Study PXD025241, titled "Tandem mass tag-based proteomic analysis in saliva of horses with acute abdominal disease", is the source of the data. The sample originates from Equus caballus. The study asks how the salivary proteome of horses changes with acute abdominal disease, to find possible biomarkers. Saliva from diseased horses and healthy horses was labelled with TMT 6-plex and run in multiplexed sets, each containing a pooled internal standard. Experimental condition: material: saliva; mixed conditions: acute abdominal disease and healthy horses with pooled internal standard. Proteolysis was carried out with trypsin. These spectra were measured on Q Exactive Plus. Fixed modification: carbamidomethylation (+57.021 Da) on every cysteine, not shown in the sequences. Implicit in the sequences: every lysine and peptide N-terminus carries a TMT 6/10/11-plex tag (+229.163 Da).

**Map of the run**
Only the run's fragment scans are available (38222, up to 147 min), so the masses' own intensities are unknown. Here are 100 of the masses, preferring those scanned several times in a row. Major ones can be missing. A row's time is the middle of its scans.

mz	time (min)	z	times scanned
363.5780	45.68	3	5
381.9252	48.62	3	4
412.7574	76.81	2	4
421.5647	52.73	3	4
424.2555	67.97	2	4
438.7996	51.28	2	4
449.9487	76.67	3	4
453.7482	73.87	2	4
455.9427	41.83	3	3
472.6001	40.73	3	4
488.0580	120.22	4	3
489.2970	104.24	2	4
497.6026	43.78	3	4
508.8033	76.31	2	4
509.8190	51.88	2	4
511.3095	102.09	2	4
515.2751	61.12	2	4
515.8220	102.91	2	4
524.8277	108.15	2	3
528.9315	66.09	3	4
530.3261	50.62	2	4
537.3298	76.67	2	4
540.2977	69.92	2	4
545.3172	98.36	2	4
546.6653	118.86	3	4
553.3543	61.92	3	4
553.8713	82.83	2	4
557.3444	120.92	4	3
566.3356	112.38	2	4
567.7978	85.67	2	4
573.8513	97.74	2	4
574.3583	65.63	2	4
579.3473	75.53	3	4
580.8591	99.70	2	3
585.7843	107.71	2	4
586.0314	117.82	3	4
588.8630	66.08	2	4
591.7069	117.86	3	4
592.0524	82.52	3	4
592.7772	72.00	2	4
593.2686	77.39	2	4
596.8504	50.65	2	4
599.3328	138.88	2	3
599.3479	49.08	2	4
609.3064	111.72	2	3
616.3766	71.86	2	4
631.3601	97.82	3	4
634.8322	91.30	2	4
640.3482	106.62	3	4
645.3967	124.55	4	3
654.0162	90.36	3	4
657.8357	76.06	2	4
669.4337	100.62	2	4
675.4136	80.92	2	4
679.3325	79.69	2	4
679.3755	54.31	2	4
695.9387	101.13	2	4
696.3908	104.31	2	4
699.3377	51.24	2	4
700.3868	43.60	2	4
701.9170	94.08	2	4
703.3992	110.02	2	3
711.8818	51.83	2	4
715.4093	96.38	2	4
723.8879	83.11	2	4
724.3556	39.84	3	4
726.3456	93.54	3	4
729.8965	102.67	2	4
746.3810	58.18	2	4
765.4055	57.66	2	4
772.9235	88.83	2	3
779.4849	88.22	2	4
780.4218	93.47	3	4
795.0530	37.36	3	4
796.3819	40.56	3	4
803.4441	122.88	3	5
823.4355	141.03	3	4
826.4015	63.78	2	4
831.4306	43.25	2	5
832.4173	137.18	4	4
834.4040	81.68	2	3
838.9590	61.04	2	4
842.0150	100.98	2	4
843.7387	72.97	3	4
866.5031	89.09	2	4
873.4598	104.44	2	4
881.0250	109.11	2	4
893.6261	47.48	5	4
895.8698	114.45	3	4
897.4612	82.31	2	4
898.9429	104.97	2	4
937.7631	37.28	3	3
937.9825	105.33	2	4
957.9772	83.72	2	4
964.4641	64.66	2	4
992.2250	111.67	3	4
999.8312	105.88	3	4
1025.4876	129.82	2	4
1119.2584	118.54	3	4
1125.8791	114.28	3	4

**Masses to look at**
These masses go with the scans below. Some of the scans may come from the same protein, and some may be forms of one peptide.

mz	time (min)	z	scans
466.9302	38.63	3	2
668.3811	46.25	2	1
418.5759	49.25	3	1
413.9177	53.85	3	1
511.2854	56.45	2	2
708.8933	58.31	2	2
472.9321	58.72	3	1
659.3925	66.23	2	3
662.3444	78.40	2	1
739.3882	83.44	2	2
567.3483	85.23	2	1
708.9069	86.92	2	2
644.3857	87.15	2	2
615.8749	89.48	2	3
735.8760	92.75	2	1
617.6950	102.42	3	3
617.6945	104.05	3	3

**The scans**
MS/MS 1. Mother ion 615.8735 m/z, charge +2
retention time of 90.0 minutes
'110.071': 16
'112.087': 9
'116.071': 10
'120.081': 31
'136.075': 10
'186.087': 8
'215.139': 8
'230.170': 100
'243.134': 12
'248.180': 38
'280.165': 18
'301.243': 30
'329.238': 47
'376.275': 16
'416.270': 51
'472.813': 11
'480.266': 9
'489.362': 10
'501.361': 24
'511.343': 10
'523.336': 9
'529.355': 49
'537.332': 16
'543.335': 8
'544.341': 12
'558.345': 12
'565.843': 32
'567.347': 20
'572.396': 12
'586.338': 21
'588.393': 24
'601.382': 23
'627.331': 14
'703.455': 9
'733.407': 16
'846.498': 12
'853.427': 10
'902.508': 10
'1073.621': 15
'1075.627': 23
Top candidate: VQEFLLRP
Conf.: 0.98
Fragment annotation:
'110.071': 16 (none)
'112.087': 9 (R-NH3 immonium)
'116.071': 10 (y1)
'120.081': 31 (F immonium)
'136.075': 10 (none)
'186.087': 8 (none)
'215.139': 8 (none)
'230.170': 100 (whole tag)
'243.134': 12 (none)
'248.180': 38 (none)
'280.165': 18 (none)
'301.243': 30 (a1)
'329.238': 47 (b1)
'376.275': 16 (none)
'416.270': 51 (none)
'472.813': 11 (none)
'480.266': 9 (none)
'489.362': 10 (none)
'501.361': 24 (none)
'511.343': 10 (none)
'523.336': 9 (none)
'529.355': 49 (none)
'537.332': 16 (none)
'543.335': 8 (none)
'544.341': 12 (none)
'558.345': 12 (b7^2)
'565.843': 32 (none)
'567.347': 20 (none)
'572.396': 12 (none)
'586.338': 21 (b3)
'588.393': 24 (none)
'601.382': 23 (none)
'627.331': 14 (none)
'703.455': 9 (none)
'733.407': 16 (b4)
'846.498': 12 (b5)
'853.427': 10 (none)
'902.508': 10 (y7)
'1073.621': 15 (none)
'1075.627': 23 (none)

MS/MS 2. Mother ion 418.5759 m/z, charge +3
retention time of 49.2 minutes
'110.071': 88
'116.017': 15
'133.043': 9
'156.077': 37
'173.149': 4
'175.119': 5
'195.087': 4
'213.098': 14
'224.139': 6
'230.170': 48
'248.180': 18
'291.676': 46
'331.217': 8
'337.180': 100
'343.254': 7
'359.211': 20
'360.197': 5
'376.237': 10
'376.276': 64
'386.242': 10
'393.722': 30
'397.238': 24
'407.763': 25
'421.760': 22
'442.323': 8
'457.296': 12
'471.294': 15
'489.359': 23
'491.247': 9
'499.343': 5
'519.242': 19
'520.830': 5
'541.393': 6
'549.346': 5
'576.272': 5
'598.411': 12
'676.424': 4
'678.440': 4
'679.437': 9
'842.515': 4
Top candidate: LVVHTDQGR
Conf.: 0.50
Fragment annotation:
'110.071': 88 (H immonium)
'116.017': 15 (none)
'133.043': 9 (none)
'156.077': 37 (none)
'173.149': 4 (none)
'175.119': 5 (y1)
'195.087': 4 (none)
'213.098': 14 (none)
'224.139': 6 (none)
'230.170': 48 (whole tag)
'248.180': 18 (none)
'291.676': 46 (none)
'331.217': 8 (none)
'337.180': 100 (none)
'343.254': 7 (b1)
'359.211': 20 (none)
'360.197': 5 (y3)
'376.237': 10 (none)
'376.276': 64 (none)
'386.242': 10 (none)
'393.722': 30 (none)
'397.238': 24 (none)
'407.763': 25 (none)
'421.760': 22 (none)
'442.323': 8 (b2)
'457.296': 12 (none)
'471.294': 15 (none)
'489.359': 23 (none)
'491.247': 9 (none)
'499.343': 5 (none)
'519.242': 19 (none)
'520.830': 5 (none)
'541.393': 6 (b3)
'549.346': 5 (none)
'576.272': 5 (y5)
'598.411': 12 (none)
'676.424': 4 (none)
'678.440': 4 (b4)
'679.437': 9 (none)
'842.515': 4 (none)

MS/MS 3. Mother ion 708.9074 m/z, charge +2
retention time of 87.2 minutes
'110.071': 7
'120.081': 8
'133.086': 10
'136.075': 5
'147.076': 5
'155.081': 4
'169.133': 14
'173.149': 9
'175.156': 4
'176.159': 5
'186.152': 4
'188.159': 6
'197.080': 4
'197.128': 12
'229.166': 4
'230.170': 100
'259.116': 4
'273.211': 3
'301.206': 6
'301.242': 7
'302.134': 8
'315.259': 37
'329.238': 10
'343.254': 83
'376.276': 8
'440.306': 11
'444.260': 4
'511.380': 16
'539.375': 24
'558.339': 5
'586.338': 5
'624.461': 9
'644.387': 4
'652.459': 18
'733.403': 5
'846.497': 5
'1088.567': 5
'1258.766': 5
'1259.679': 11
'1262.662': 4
Against scan 1, the neutral mass is about 186.07 Da heavier. Recurring here: that scan's b1, b3, b4, b5 and b7^2. Moved by the same mass: that scan's y1 to 302.134 (y3 here), y7 to 1088.567 (y9 here).
Top candidate: VQEFLLRPGE
Conf.: 0.65
Fragment annotation:
'110.071': 7 (none)
'120.081': 8 (F immonium)
'133.086': 10 (none)
'136.075': 5 (none)
'147.076': 5 (none)
'155.081': 4 (none)
'169.133': 14 (none)
'173.149': 9 (none)
'175.156': 4 (none)
'176.159': 5 (none)
'186.152': 4 (none)
'188.159': 6 (none)
'197.080': 4 (none)
'197.128': 12 (none)
'229.166': 4 (none)
'230.170': 100 (whole tag)
'259.116': 4 (none)
'273.211': 3 (none)
'301.206': 6 (none)
'301.242': 7 (a1)
'302.134': 8 (y3)
'315.259': 37 (none)
'329.238': 10 (b1)
'343.254': 83 (none)
'376.276': 8 (none)
'440.306': 11 (none)
'444.260': 4 (none)
'511.380': 16 (none)
'539.375': 24 (none)
'558.339': 5 (b7^2)
'586.338': 5 (b3)
'624.461': 9 (none)
'644.387': 4 (none)
'652.459': 18 (none)
'733.403': 5 (b4)
'846.497': 5 (b5)
'1088.567': 5 (y9)
'1258.766': 5 (none)
'1259.679': 11 (none)
'1262.662': 4 (none)

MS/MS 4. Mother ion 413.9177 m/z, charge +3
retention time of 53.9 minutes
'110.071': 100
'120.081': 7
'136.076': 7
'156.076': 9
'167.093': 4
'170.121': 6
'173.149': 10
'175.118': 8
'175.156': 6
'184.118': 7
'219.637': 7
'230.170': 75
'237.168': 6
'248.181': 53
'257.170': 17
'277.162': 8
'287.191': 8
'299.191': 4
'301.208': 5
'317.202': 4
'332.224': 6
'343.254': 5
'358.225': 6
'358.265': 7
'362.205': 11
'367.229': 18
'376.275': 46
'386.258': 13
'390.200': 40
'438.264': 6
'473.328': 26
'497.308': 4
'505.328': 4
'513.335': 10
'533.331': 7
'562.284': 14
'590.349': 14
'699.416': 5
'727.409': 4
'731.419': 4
Top candidate: GVFGHHK
Conf.: 0.99
Fragment annotation:
'110.071': 100 (H immonium)
'120.081': 7 (F immonium)
'136.076': 7 (none)
'156.076': 9 (none)
'167.093': 4 (none)
'170.121': 6 (none)
'173.149': 10 (none)
'175.118': 8 (none)
'175.156': 6 (none)
'184.118': 7 (none)
'219.637': 7 (none)
'230.170': 75 (whole tag)
'237.168': 6 (none)
'248.181': 53 (none)
'257.170': 17 (y2^2)
'277.162': 8 (none)
'287.191': 8 (b1)
'299.191': 4 (none)
'301.208': 5 (none)
'317.202': 4 (none)
'332.224': 6 (none)
'343.254': 5 (none)
'358.225': 6 (none)
'358.265': 7 (a2)
'362.205': 11 (none)
'367.229': 18 (none)
'376.275': 46 (y1)
'386.258': 13 (b2)
'390.200': 40 (none)
'438.264': 6 (none)
'473.328': 26 (none)
'497.308': 4 (none)
'505.328': 4 (a3)
'513.335': 10 (y2)
'533.331': 7 (b3)
'562.284': 14 (none)
'590.349': 14 (b4)
'699.416': 5 (a5)
'727.409': 4 (b5)
'731.419': 4 (none)

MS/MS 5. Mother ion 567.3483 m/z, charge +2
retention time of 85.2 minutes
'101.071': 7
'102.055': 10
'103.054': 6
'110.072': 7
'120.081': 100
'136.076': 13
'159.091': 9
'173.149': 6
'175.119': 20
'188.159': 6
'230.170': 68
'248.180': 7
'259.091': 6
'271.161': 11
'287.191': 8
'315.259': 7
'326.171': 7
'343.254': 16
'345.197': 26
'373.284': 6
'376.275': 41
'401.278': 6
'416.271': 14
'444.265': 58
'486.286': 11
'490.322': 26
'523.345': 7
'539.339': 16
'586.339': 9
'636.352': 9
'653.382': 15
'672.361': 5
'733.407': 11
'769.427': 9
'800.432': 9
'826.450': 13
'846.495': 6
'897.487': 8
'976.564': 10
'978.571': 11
Relative to scan 1, the neutral mass is about 97.05 Da lighter. Recurring here: scan 1's b3, b4 and b5.
Top candidate: VQEFLLR
Conf.: 0.55
Fragment annotation:
'101.071': 7 (Q immonium)
'102.055': 10 (E immonium)
'103.054': 6 (none)
'110.072': 7 (none)
'120.081': 100 (F immonium)
'136.076': 13 (none)
'159.091': 9 (none)
'173.149': 6 (none)
'175.119': 20 (y1)
'188.159': 6 (none)
'230.170': 68 (whole tag)
'248.180': 7 (none)
'259.091': 6 (none)
'271.161': 11 (none)
'287.191': 8 (none)
'315.259': 7 (none)
'326.171': 7 (none)
'343.254': 16 (none)
'345.197': 26 (none)
'373.284': 6 (none)
'376.275': 41 (none)
'401.278': 6 (none)
'416.271': 14 (none)
'444.265': 58 (none)
'486.286': 11 (none)
'490.322': 26 (none)
'523.345': 7 (none)
'539.339': 16 (none)
'586.339': 9 (b3)
'636.352': 9 (none)
'653.382': 15 (none)
'672.361': 5 (none)
'733.407': 11 (b4)
'769.427': 9 (none)
'800.432': 9 (none)
'826.450': 13 (none)
'846.495': 6 (b5)
'897.487': 8 (none)
'976.564': 10 (none)
'978.571': 11 (none)

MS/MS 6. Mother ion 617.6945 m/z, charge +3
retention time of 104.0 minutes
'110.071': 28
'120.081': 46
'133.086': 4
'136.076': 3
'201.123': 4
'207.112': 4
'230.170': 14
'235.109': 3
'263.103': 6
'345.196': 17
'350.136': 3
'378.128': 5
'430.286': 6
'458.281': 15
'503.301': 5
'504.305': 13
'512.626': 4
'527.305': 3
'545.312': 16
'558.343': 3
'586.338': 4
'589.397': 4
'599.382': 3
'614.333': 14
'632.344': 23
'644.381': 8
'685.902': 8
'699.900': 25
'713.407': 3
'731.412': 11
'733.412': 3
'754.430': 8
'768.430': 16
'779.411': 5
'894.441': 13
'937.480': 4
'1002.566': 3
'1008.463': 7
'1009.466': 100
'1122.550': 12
Against scan 1, the neutral mass is about 620.33 Da heavier. Recurring here: scan 1's b3, b4 and b7^2.
Top candidate: VQEFLLRPGEHIIA
Conf.: 0.70
Fragment annotation:
'110.071': 28 (H immonium)
'120.081': 46 (F immonium)
'133.086': 4 (none)
'136.076': 3 (none)
'201.123': 4 (none)
'207.112': 4 (none)
'230.170': 14 (whole tag)
'235.109': 3 (none)
'263.103': 6 (none)
'345.196': 17 (none)
'350.136': 3 (none)
'378.128': 5 (none)
'430.286': 6 (none)
'458.281': 15 (none)
'503.301': 5 (y9^2)
'504.305': 13 (none)
'512.626': 4 (none)
'527.305': 3 (none)
'545.312': 16 (none)
'558.343': 3 (b7^2)
'586.338': 4 (b3)
'589.397': 4 (none)
'599.382': 3 (none)
'614.333': 14 (none)
'632.344': 23 (none)
'644.381': 8 (none)
'685.902': 8 (none)
'699.900': 25 (b10^2)
'713.407': 3 (none)
'731.412': 11 (none)
'733.412': 3 (b4)
'754.430': 8 (none)
'768.430': 16 (b11^2)
'779.411': 5 (none)
'894.441': 13 (none)
'937.480': 4 (none)
'1002.566': 3 (none)
'1008.463': 7 (none)
'1009.466': 100 (none)
'1122.550': 12 (none)

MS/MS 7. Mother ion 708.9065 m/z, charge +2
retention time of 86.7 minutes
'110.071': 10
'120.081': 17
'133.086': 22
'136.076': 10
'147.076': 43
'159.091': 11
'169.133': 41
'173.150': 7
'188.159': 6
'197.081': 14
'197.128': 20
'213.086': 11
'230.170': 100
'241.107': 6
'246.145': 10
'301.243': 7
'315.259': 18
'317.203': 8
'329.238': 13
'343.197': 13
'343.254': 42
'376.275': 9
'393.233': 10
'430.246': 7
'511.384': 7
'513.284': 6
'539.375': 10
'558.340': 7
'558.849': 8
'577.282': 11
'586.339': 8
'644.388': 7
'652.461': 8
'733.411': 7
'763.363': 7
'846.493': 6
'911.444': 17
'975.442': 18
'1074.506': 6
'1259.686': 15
Compared with scan 1, this peptide measures about 186.07 Da heavier. Shared peaks include scan 1's b1, b3, b4, b5 and b7^2.
Top candidate: VQEFLLRPGE
Conf.: 0.60
Fragment annotation:
'110.071': 10 (none)
'120.081': 17 (F immonium)
'133.086': 22 (none)
'136.076': 10 (none)
'147.076': 43 (none)
'159.091': 11 (none)
'169.133': 41 (none)
'173.150': 7 (none)
'188.159': 6 (none)
'197.081': 14 (none)
'197.128': 20 (none)
'213.086': 11 (none)
'230.170': 100 (whole tag)
'241.107': 6 (none)
'246.145': 10 (none)
'301.243': 7 (a1)
'315.259': 18 (none)
'317.203': 8 (none)
'329.238': 13 (b1)
'343.197': 13 (none)
'343.254': 42 (none)
'376.275': 9 (none)
'393.233': 10 (none)
'430.246': 7 (none)
'511.384': 7 (none)
'513.284': 6 (none)
'539.375': 10 (none)
'558.340': 7 (b7^2)
'558.849': 8 (none)
'577.282': 11 (none)
'586.339': 8 (b3)
'644.388': 7 (none)
'652.461': 8 (none)
'733.411': 7 (b4)
'763.363': 7 (none)
'846.493': 6 (b5)
'911.444': 17 (none)
'975.442': 18 (none)
'1074.506': 6 (none)
'1259.686': 15 (none)

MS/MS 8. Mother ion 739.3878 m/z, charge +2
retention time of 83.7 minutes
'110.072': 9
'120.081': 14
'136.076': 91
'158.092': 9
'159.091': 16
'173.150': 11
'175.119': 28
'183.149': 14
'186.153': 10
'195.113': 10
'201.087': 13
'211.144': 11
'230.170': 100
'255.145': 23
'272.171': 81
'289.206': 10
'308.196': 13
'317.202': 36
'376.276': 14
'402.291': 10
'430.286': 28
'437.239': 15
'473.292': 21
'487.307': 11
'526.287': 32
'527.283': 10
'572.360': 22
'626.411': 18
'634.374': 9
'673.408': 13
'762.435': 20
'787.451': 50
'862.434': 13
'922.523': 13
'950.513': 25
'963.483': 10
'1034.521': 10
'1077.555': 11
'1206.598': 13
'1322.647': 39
Top candidate: SIGFQWEEPR
Conf.: 0.99
Fragment annotation:
'110.072': 9 (none)
'120.081': 14 (F immonium)
'136.076': 91 (none)
'158.092': 9 (y1-NH3)
'159.091': 16 (W immonium)
'173.150': 11 (none)
'175.119': 28 (y1)
'183.149': 14 (none)
'186.153': 10 (none)
'195.113': 10 (none)
'201.087': 13 (none)
'211.144': 11 (none)
'230.170': 100 (whole tag)
'255.145': 23 (y2-NH3)
'272.171': 81 (y2)
'289.206': 10 (a1)
'308.196': 13 (none)
'317.202': 36 (b1)
'376.276': 14 (none)
'402.291': 10 (a2)
'430.286': 28 (b2)
'437.239': 15 (none)
'473.292': 21 (none)
'487.307': 11 (b3)
'526.287': 32 (none)
'527.283': 10 (none)
'572.360': 22 (none)
'626.411': 18 (none)
'634.374': 9 (b4)
'673.408': 13 (none)
'762.435': 20 (b5)
'787.451': 50 (none)
'862.434': 13 (none)
'922.523': 13 (none)
'950.513': 25 (none)
'963.483': 10 (none)
'1034.521': 10 (none)
'1077.555': 11 (b7)
'1206.598': 13 (b8)
'1322.647': 39 (none)

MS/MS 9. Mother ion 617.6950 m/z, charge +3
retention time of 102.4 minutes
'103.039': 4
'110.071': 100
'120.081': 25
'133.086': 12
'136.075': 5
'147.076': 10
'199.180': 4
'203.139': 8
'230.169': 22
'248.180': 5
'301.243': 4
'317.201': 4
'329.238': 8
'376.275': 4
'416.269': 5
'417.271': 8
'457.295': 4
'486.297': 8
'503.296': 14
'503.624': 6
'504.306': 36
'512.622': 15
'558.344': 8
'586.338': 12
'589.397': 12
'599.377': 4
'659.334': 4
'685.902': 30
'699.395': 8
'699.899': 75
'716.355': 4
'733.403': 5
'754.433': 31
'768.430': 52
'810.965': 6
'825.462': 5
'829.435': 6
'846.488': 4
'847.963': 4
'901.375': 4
Compared with scan 1, the neutral mass is about 620.33 Da heavier. The peaks in common include that scan's b1, b3, b4, b5 and b7^2.
Top candidate: VQEFLLRPGEHIIA
Conf.: 0.99
Fragment annotation:
'103.039': 4 (none)
'110.071': 100 (H immonium)
'120.081': 25 (F immonium)
'133.086': 12 (none)
'136.075': 5 (none)
'147.076': 10 (none)
'199.180': 4 (none)
'203.139': 8 (y2)
'230.169': 22 (whole tag)
'248.180': 5 (none)
'301.243': 4 (a1)
'317.201': 4 (none)
'329.238': 8 (b1)
'376.275': 4 (none)
'416.269': 5 (none)
'417.271': 8 (none)
'457.295': 4 (b2)
'486.297': 8 (none)
'503.296': 14 (y9^2)
'503.624': 6 (none)
'504.306': 36 (none)
'512.622': 15 (none)
'558.344': 8 (b7^2)
'586.338': 12 (b3)
'589.397': 12 (none)
'599.377': 4 (none)
'659.334': 4 (none)
'685.902': 30 (none)
'699.395': 8 (none)
'699.899': 75 (b10^2)
'716.355': 4 (none)
'733.403': 5 (b4)
'754.433': 31 (none)
'768.430': 52 (b11^2)
'810.965': 6 (none)
'825.462': 5 (none)
'829.435': 6 (none)
'846.488': 4 (b5)
'847.963': 4 (none)
'901.375': 4 (none)

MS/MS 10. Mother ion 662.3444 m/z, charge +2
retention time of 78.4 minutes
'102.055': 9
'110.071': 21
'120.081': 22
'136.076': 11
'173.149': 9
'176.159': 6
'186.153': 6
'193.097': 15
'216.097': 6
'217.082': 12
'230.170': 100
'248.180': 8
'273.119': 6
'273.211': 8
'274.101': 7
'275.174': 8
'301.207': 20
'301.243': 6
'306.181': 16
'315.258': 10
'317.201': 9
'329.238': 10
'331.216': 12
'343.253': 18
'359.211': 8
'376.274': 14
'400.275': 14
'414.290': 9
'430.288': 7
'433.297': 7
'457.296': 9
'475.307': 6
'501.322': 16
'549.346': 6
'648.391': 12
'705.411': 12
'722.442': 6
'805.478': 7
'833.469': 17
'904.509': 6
Top candidate: LASFGQAEGNT
Conf.: 0.99
Fragment annotation:
'102.055': 9 (y1-H2O)
'110.071': 21 (none)
'120.081': 22 (F immonium)
'136.076': 11 (none)
'173.149': 9 (none)
'176.159': 6 (none)
'186.153': 6 (none)
'193.097': 15 (none)
'216.097': 6 (y2-H2O)
'217.082': 12 (y2-NH3)
'230.170': 100 (whole tag)
'248.180': 8 (none)
'273.119': 6 (y3-H2O)
'273.211': 8 (none)
'274.101': 7 (y3-NH3)
'275.174': 8 (none)
'301.207': 20 (none)
'301.243': 6 (none)
'306.181': 16 (none)
'315.258': 10 (a1)
'317.201': 9 (none)
'329.238': 10 (none)
'331.216': 12 (none)
'343.253': 18 (b1)
'359.211': 8 (none)
'376.274': 14 (none)
'400.275': 14 (none)
'414.290': 9 (b2)
'430.288': 7 (none)
'433.297': 7 (none)
'457.296': 9 (none)
'475.307': 6 (none)
'501.322': 16 (b3)
'549.346': 6 (none)
'648.391': 12 (b4)
'705.411': 12 (b5)
'722.442': 6 (none)
'805.478': 7 (a6)
'833.469': 17 (b6)
'904.509': 6 (b7)

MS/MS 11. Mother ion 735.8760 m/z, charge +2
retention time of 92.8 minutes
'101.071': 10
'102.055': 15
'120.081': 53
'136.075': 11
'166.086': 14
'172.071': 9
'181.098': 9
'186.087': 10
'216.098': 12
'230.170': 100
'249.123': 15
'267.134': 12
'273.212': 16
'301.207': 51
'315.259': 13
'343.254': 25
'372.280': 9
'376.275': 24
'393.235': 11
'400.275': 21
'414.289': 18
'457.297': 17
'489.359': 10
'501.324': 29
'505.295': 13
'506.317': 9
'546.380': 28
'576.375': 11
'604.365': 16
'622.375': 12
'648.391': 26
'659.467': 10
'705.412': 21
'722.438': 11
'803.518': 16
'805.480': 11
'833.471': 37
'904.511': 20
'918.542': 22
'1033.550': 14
Against scan 10, the neutral mass is about 147.06 Da heavier. Recurring here: scan 10's b1, b2, b3, b4, b5, b6 and b7.
Top candidate: LASFGQAEGNTF
Conf.: 0.99
Fragment annotation:
'101.071': 10 (Q immonium)
'102.055': 15 (E immonium)
'120.081': 53 (F immonium)
'136.075': 11 (none)
'166.086': 14 (y1)
'172.071': 9 (none)
'181.098': 9 (none)
'186.087': 10 (none)
'216.098': 12 (none)
'230.170': 100 (whole tag)
'249.123': 15 (y2-H2O)
'267.134': 12 (y2)
'273.212': 16 (none)
'301.207': 51 (none)
'315.259': 13 (a1)
'343.254': 25 (b1)
'372.280': 9 (none)
'376.275': 24 (none)
'393.235': 11 (none)
'400.275': 21 (none)
'414.289': 18 (b2)
'457.297': 17 (none)
'489.359': 10 (none)
'501.324': 29 (b3)
'505.295': 13 (none)
'506.317': 9 (none)
'546.380': 28 (none)
'576.375': 11 (none)
'604.365': 16 (none)
'622.375': 12 (none)
'648.391': 26 (b4)
'659.467': 10 (none)
'705.412': 21 (b5)
'722.438': 11 (none)
'803.518': 16 (none)
'805.480': 11 (a6)
'833.471': 37 (b6)
'904.511': 20 (b7)
'918.542': 22 (none)
'1033.550': 14 (b8)

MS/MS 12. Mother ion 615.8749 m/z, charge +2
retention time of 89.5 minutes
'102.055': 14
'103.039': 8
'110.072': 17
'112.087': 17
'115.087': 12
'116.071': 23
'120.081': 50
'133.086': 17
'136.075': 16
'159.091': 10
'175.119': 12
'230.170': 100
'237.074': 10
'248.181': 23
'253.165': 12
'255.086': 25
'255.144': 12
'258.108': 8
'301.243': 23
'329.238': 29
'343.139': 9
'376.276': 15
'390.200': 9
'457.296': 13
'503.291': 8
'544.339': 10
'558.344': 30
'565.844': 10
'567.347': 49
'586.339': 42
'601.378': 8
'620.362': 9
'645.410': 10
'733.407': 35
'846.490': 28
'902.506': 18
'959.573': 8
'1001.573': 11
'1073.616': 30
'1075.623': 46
Same precursor as scan 1. The peaks in common include scan 1's b1, b3, b4, b5, b7^2, y1 and y7.
Top candidate: VQEFLLRP
Conf.: 0.99
Fragment annotation:
'102.055': 14 (E immonium)
'103.039': 8 (none)
'110.072': 17 (none)
'112.087': 17 (R-NH3 immonium)
'115.087': 12 (none)
'116.071': 23 (y1)
'120.081': 50 (F immonium)
'133.086': 17 (none)
'136.075': 16 (none)
'159.091': 10 (none)
'175.119': 12 (none)
'230.170': 100 (whole tag)
'237.074': 10 (none)
'248.181': 23 (none)
'253.165': 12 (none)
'255.086': 25 (none)
'255.144': 12 (y2-NH3)
'258.108': 8 (none)
'301.243': 23 (a1)
'329.238': 29 (b1)
'343.139': 9 (none)
'376.276': 15 (none)
'390.200': 9 (internal-EFL)
'457.296': 13 (b2)
'503.291': 8 (none)
'544.339': 10 (none)
'558.344': 30 (b7^2)
'565.844': 10 (none)
'567.347': 49 (none)
'586.339': 42 (b3)
'601.378': 8 (none)
'620.362': 9 (none)
'645.410': 10 (y5)
'733.407': 35 (b4)
'846.490': 28 (b5)
'902.506': 18 (y7)
'959.573': 8 (b6)
'1001.573': 11 (none)
'1073.616': 30 (none)
'1075.623': 46 (none)

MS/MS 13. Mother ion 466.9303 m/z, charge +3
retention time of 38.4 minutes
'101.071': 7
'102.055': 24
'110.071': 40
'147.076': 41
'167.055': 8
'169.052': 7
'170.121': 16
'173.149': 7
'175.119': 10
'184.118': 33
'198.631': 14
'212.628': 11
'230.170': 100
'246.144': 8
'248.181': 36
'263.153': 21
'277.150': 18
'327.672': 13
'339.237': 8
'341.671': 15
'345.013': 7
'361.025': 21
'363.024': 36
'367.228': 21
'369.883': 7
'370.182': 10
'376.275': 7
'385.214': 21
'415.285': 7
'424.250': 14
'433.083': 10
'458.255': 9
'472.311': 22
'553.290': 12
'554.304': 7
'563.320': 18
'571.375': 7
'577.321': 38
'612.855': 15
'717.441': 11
Top candidate: HGEEGGKVQ
Conf.: 0.99
Fragment annotation:
'101.071': 7 (Q immonium)
'102.055': 24 (E immonium)
'110.071': 40 (H immonium)
'147.076': 41 (y1)
'167.055': 8 (none)
'169.052': 7 (none)
'170.121': 16 (none)
'173.149': 7 (none)
'175.119': 10 (none)
'184.118': 33 (b1^2)
'198.631': 14 (none)
'212.628': 11 (b2^2)
'230.170': 100 (whole tag)
'246.144': 8 (y2)
'248.181': 36 (none)
'263.153': 21 (none)
'277.150': 18 (b3^2)
'327.672': 13 (none)
'339.237': 8 (a1)
'341.671': 15 (b4^2)
'345.013': 7 (none)
'361.025': 21 (none)
'363.024': 36 (none)
'367.228': 21 (b1)
'369.883': 7 (none)
'370.182': 10 (b5^2)
'376.275': 7 (none)
'385.214': 21 (none)
'415.285': 7 (none)
'424.250': 14 (b2)
'433.083': 10 (none)
'458.255': 9 (none)
'472.311': 22 (internal-GGK)
'553.290': 12 (b3)
'554.304': 7 (none)
'563.320': 18 (none)
'571.375': 7 (internal-GGKV)
'577.321': 38 (b7^2)
'612.855': 15 (none)
'717.441': 11 (y5)

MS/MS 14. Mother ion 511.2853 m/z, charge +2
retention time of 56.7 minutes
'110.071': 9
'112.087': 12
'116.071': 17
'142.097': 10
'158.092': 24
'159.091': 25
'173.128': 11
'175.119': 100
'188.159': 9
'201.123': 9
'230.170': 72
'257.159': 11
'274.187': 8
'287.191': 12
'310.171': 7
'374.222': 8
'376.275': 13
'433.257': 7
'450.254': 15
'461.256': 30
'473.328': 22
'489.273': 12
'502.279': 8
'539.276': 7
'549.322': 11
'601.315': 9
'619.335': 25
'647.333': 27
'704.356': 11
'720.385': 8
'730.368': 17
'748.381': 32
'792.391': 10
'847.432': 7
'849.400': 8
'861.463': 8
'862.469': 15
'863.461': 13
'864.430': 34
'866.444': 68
Top candidate: GSSWTVR
Conf.: 0.99
Fragment annotation:
'110.071': 9 (none)
'112.087': 12 (R-NH3 immonium)
'116.071': 17 (none)
'142.097': 10 (none)
'158.092': 24 (y1-NH3)
'159.091': 25 (W immonium)
'173.128': 11 (internal-TV-CO)
'175.119': 100 (y1)
'188.159': 9 (none)
'201.123': 9 (internal-TV)
'230.170': 72 (whole tag)
'257.159': 11 (y2-NH3)
'274.187': 8 (y2)
'287.191': 12 (b1)
'310.171': 7 (none)
'374.222': 8 (b2)
'376.275': 13 (none)
'433.257': 7 (a3)
'450.254': 15 (none)
'461.256': 30 (b3)
'473.328': 22 (none)
'489.273': 12 (none)
'502.279': 8 (precursor-H2O^2)
'539.276': 7 (none)
'549.322': 11 (none)
'601.315': 9 (none)
'619.335': 25 (a4)
'647.333': 27 (b4)
'704.356': 11 (none)
'720.385': 8 (a5)
'730.368': 17 (b5-H2O)
'748.381': 32 (b5)
'792.391': 10 (none)
'847.432': 7 (none)
'849.400': 8 (none)
'861.463': 8 (none)
'862.469': 15 (none)
'863.461': 13 (none)
'864.430': 34 (none)
'866.444': 68 (none)

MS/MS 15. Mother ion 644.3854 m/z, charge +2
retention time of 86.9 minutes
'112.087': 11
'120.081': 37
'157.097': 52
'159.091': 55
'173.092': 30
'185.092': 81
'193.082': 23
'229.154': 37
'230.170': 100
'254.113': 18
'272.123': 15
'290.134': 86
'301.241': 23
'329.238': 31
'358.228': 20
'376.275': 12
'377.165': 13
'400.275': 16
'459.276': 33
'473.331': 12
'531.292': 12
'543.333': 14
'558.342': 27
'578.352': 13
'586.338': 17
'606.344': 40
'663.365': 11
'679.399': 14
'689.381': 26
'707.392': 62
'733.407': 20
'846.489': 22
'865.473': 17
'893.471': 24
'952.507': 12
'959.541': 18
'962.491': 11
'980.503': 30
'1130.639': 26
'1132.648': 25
Against scan 12, the neutral mass is about 57.02 Da heavier. The peaks in common include that scan's b1, b3, b4, b5 and b7^2. Moved by the same mass: scan 12's y1 to 173.092 (y2 here).
Top candidate: VQEFLLRPG
Conf.: 0.98
Fragment annotation:
'112.087': 11 (R-NH3 immonium)
'120.081': 37 (F immonium)
'157.097': 52 (none)
'159.091': 55 (none)
'173.092': 30 (y2)
'185.092': 81 (none)
'193.082': 23 (none)
'229.154': 37 (none)
'230.170': 100 (whole tag)
'254.113': 18 (none)
'272.123': 15 (none)
'290.134': 86 (none)
'301.241': 23 (a1)
'329.238': 31 (b1)
'358.228': 20 (none)
'376.275': 12 (none)
'377.165': 13 (none)
'400.275': 16 (none)
'459.276': 33 (none)
'473.331': 12 (none)
'531.292': 12 (none)
'543.333': 14 (none)
'558.342': 27 (b7^2)
'578.352': 13 (none)
'586.338': 17 (b3)
'606.344': 40 (none)
'663.365': 11 (none)
'679.399': 14 (none)
'689.381': 26 (none)
'707.392': 62 (none)
'733.407': 20 (b4)
'846.489': 22 (b5)
'865.473': 17 (none)
'893.471': 24 (none)
'952.507': 12 (none)
'959.541': 18 (none)
'962.491': 11 (none)
'980.503': 30 (none)
'1130.639': 26 (none)
'1132.648': 25 (none)

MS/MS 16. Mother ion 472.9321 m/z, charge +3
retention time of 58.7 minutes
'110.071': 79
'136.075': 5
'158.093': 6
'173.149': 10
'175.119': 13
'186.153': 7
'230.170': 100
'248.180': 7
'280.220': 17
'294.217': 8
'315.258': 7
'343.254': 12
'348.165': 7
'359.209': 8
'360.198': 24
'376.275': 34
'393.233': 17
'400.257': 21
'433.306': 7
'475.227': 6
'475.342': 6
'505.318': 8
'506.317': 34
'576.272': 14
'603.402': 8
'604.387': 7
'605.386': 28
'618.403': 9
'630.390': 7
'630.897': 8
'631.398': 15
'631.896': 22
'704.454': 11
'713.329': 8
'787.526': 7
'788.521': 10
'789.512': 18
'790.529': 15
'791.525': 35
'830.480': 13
Top candidate: YLVVHTDQGR
Conf.: 0.99
Fragment annotation:
'110.071': 79 (H immonium)
'136.075': 5 (Y immonium)
'158.093': 6 (y1-NH3)
'173.149': 10 (none)
'175.119': 13 (y1)
'186.153': 7 (none)
'230.170': 100 (whole tag)
'248.180': 7 (none)
'280.220': 17 (none)
'294.217': 8 (none)
'315.258': 7 (none)
'343.254': 12 (none)
'348.165': 7 (y6-H2O^2)
'359.209': 8 (none)
'360.198': 24 (y3)
'376.275': 34 (none)
'393.233': 17 (b1)
'400.257': 21 (none)
'433.306': 7 (none)
'475.227': 6 (y4)
'475.342': 6 (none)
'505.318': 8 (none)
'506.317': 34 (b2)
'576.272': 14 (y5)
'603.402': 8 (none)
'604.387': 7 (none)
'605.386': 28 (b3)
'618.403': 9 (none)
'630.390': 7 (none)
'630.897': 8 (none)
'631.398': 15 (none)
'631.896': 22 (none)
'704.454': 11 (b4)
'713.329': 8 (y6)
'787.526': 7 (none)
'788.521': 10 (none)
'789.512': 18 (none)
'790.529': 15 (none)
'791.525': 35 (none)
'830.480': 13 (none)

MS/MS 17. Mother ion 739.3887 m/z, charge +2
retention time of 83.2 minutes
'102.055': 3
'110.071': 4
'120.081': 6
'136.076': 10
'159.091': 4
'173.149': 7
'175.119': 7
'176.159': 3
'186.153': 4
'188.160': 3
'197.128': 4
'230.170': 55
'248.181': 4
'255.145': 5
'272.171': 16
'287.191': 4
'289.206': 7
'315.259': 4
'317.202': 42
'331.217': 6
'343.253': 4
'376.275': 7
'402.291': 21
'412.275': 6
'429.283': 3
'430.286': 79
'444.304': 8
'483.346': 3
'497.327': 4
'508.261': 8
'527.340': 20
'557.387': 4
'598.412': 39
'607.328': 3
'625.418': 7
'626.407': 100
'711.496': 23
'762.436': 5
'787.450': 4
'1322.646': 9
The same precursor as scan 8. Recurring here: that scan's b1, b2, b5, y1 and y2.
Top candidate: SIGFQWEEPR
Conf.: 0.98
Fragment annotation:
'102.055': 3 (E immonium)
'110.071': 4 (none)
'120.081': 6 (F immonium)
'136.076': 10 (none)
'159.091': 4 (W immonium)
'173.149': 7 (none)
'175.119': 7 (y1)
'176.159': 3 (none)
'186.153': 4 (none)
'188.160': 3 (none)
'197.128': 4 (none)
'230.170': 55 (whole tag)
'248.181': 4 (none)
'255.145': 5 (y2-NH3)
'272.171': 16 (y2)
'287.191': 4 (none)
'289.206': 7 (a1)
'315.259': 4 (none)
'317.202': 42 (b1)
'331.217': 6 (none)
'343.253': 4 (none)
'376.275': 7 (none)
'402.291': 21 (a2)
'412.275': 6 (b2-H2O)
'429.283': 3 (none)
'430.286': 79 (b2)
'444.304': 8 (none)
'483.346': 3 (none)
'497.327': 4 (none)
'508.261': 8 (none)
'527.340': 20 (none)
'557.387': 4 (none)
'598.412': 39 (none)
'607.328': 3 (none)
'625.418': 7 (none)
'626.407': 100 (none)
'711.496': 23 (none)
'762.436': 5 (b5)
'787.450': 4 (none)
'1322.646': 9 (none)

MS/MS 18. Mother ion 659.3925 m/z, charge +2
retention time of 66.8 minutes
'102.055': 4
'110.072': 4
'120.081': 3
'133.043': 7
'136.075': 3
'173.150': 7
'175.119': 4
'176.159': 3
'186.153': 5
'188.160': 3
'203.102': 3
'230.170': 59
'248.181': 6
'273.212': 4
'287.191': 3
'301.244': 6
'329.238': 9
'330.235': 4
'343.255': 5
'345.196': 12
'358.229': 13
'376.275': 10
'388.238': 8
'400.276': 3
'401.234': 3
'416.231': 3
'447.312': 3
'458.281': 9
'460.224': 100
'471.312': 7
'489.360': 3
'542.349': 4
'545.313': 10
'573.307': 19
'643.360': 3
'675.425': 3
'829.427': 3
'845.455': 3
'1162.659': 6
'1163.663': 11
Top candidate: GNLEGELK
Conf.: 0.75
Fragment annotation:
'102.055': 4 (E immonium)
'110.072': 4 (none)
'120.081': 3 (none)
'133.043': 7 (none)
'136.075': 3 (none)
'173.150': 7 (none)
'175.119': 4 (none)
'176.159': 3 (none)
'186.153': 5 (none)
'188.160': 3 (none)
'203.102': 3 (none)
'230.170': 59 (whole tag)
'248.181': 6 (none)
'273.212': 4 (none)
'287.191': 3 (b1)
'301.244': 6 (none)
'329.238': 9 (none)
'330.235': 4 (none)
'343.255': 5 (none)
'345.196': 12 (none)
'358.229': 13 (none)
'376.275': 10 (y1)
'388.238': 8 (none)
'400.276': 3 (none)
'401.234': 3 (b2)
'416.231': 3 (none)
'447.312': 3 (none)
'458.281': 9 (none)
'460.224': 100 (none)
'471.312': 7 (none)
'489.360': 3 (y2)
'542.349': 4 (none)
'545.313': 10 (none)
'573.307': 19 (none)
'643.360': 3 (b4)
'675.425': 3 (y4)
'829.427': 3 (b6)
'845.455': 3 (none)
'1162.659': 6 (none)
'1163.663': 11 (none)

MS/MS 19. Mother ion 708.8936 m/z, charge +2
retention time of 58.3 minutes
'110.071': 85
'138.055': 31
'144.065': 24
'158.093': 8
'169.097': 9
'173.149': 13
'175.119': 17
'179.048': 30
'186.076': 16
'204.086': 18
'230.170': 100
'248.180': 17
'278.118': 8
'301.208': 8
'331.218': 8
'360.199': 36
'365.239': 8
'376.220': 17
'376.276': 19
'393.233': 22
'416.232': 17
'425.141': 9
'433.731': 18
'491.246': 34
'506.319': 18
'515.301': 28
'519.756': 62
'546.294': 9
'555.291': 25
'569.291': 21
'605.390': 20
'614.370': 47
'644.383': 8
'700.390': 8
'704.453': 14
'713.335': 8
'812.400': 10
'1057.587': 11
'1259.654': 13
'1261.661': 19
Same neutral mass as scan 16, in a different charge state and at about the same time. Shared peaks include that scan's b1, b2, b3, b4, y1, y3 and y6.
Top candidate: YLVVHTDQGR
Conf.: 0.99
Fragment annotation:
'110.071': 85 (H immonium)
'138.055': 31 (none)
'144.065': 24 (none)
'158.093': 8 (y1-NH3)
'169.097': 9 (none)
'173.149': 13 (none)
'175.119': 17 (y1)
'179.048': 30 (none)
'186.076': 16 (none)
'204.086': 18 (none)
'230.170': 100 (whole tag)
'248.180': 17 (none)
'278.118': 8 (none)
'301.208': 8 (none)
'331.218': 8 (none)
'360.199': 36 (y3)
'365.239': 8 (a1)
'376.220': 17 (none)
'376.276': 19 (none)
'393.233': 22 (b1)
'416.232': 17 (none)
'425.141': 9 (none)
'433.731': 18 (none)
'491.246': 34 (none)
'506.319': 18 (b2)
'515.301': 28 (none)
'519.756': 62 (none)
'546.294': 9 (none)
'555.291': 25 (none)
'569.291': 21 (none)
'605.390': 20 (b3)
'614.370': 47 (none)
'644.383': 8 (none)
'700.390': 8 (none)
'704.453': 14 (b4)
'713.335': 8 (y6)
'812.400': 10 (y7)
'1057.587': 11 (b7)
'1259.654': 13 (none)
'1261.661': 19 (none)

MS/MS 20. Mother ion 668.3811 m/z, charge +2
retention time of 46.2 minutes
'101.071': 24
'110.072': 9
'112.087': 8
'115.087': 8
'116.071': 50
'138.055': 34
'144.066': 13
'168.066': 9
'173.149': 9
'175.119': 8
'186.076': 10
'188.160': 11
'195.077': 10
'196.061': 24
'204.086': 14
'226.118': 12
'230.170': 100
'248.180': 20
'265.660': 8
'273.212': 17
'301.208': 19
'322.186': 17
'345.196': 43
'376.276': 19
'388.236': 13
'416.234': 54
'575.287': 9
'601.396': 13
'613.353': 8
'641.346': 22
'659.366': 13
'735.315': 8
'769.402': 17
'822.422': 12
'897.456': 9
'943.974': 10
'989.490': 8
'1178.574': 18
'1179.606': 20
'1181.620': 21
Top candidate: AESAEAATK
Conf.: 0.25
Fragment annotation:
'101.071': 24 (none)
'110.072': 9 (none)
'112.087': 8 (none)
'115.087': 8 (none)
'116.071': 50 (none)
'138.055': 34 (none)
'144.066': 13 (none)
'168.066': 9 (none)
'173.149': 9 (none)
'175.119': 8 (none)
'186.076': 10 (none)
'188.160': 11 (none)
'195.077': 10 (none)
'196.061': 24 (none)
'204.086': 14 (none)
'226.118': 12 (none)
'230.170': 100 (whole tag)
'248.180': 20 (none)
'265.660': 8 (none)
'273.212': 17 (a1)
'301.208': 19 (b1)
'322.186': 17 (none)
'345.196': 43 (none)
'376.276': 19 (y1)
'388.236': 13 (none)
'416.234': 54 (none)
'575.287': 9 (none)
'601.396': 13 (y4-H2O)
'613.353': 8 (none)
'641.346': 22 (none)
'659.366': 13 (precursor-H2O^2)
'735.315': 8 (none)
'769.402': 17 (none)
'822.422': 12 (none)
'897.456': 9 (none)
'943.974': 10 (none)
'989.490': 8 (none)
'1178.574': 18 (none)
'1179.606': 20 (none)
'1181.620': 21 (none)

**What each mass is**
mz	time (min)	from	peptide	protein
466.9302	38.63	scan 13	HGEEGGKVQ	Jacalin-type lectin domain-containing protein (A0A3Q2I8J7)
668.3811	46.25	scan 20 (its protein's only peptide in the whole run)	AESAEAATK (only a guess)	GBP1, if the peptide is right (rests on one peptide)
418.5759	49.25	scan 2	LVVHTDQGR (only a guess)	Jacalin-type lectin domain-containing protein (A0A3Q2I8J7), if the peptide is right
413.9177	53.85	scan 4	GVFGHHK	Jacalin-type lectin domain-containing protein (A0A3Q2I8J7)
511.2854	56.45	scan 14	GSSWTVR	Jacalin-type lectin domain-containing protein (A0A3Q2I8J7)
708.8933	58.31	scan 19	YLVVHTDQGR	Jacalin-type lectin domain-containing protein (A0A3Q2I8J7)
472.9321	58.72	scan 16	YLVVHTDQGR	Jacalin-type lectin domain-containing protein (A0A3Q2I8J7)
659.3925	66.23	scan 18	GNLEGELK (uncertain)	-
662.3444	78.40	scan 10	LASFGQAEGNT	Jacalin-type lectin domain-containing protein (A0A3Q2I8J7)
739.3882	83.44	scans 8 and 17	SIGFQWEEPR	Jacalin-type lectin domain-containing protein (A0A3Q2I8J7)
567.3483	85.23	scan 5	VQEFLLR (uncertain)	Jacalin-type lectin domain-containing protein (A0A3Q2I8J7), if the peptide is right
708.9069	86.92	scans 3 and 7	VQEFLLRPGE (uncertain)	Jacalin-type lectin domain-containing protein (A0A3Q2I8J7), if the peptide is right
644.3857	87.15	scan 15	VQEFLLRPG	Jacalin-type lectin domain-containing protein (A0A3Q2I8J7)
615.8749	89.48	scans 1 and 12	VQEFLLRP	Jacalin-type lectin domain-containing protein (A0A3Q2I8J7)
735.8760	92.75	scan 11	LASFGQAEGNTF	Jacalin-type lectin domain-containing protein (A0A3Q2I8J7)
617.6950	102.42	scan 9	VQEFLLRPGEHIIA	Jacalin-type lectin domain-containing protein (A0A3Q2I8J7)
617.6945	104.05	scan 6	VQEFLLRPGEHIIA (uncertain)	Jacalin-type lectin domain-containing protein (A0A3Q2I8J7), if the peptide is right

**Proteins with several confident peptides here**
- Scans 1, 4, 8, 9, 10, 11, 12, 13, 14, 15, 16, 17 and 19: 10 peptides of Jacalin-type lectin domain-containing protein (A0A3Q2I8J7). These scans cover residues 106-133, 144-165, 178-184 and 190-199 of its 216 residues. Scans 2, 3, 5, 6 and 7 may belong here too.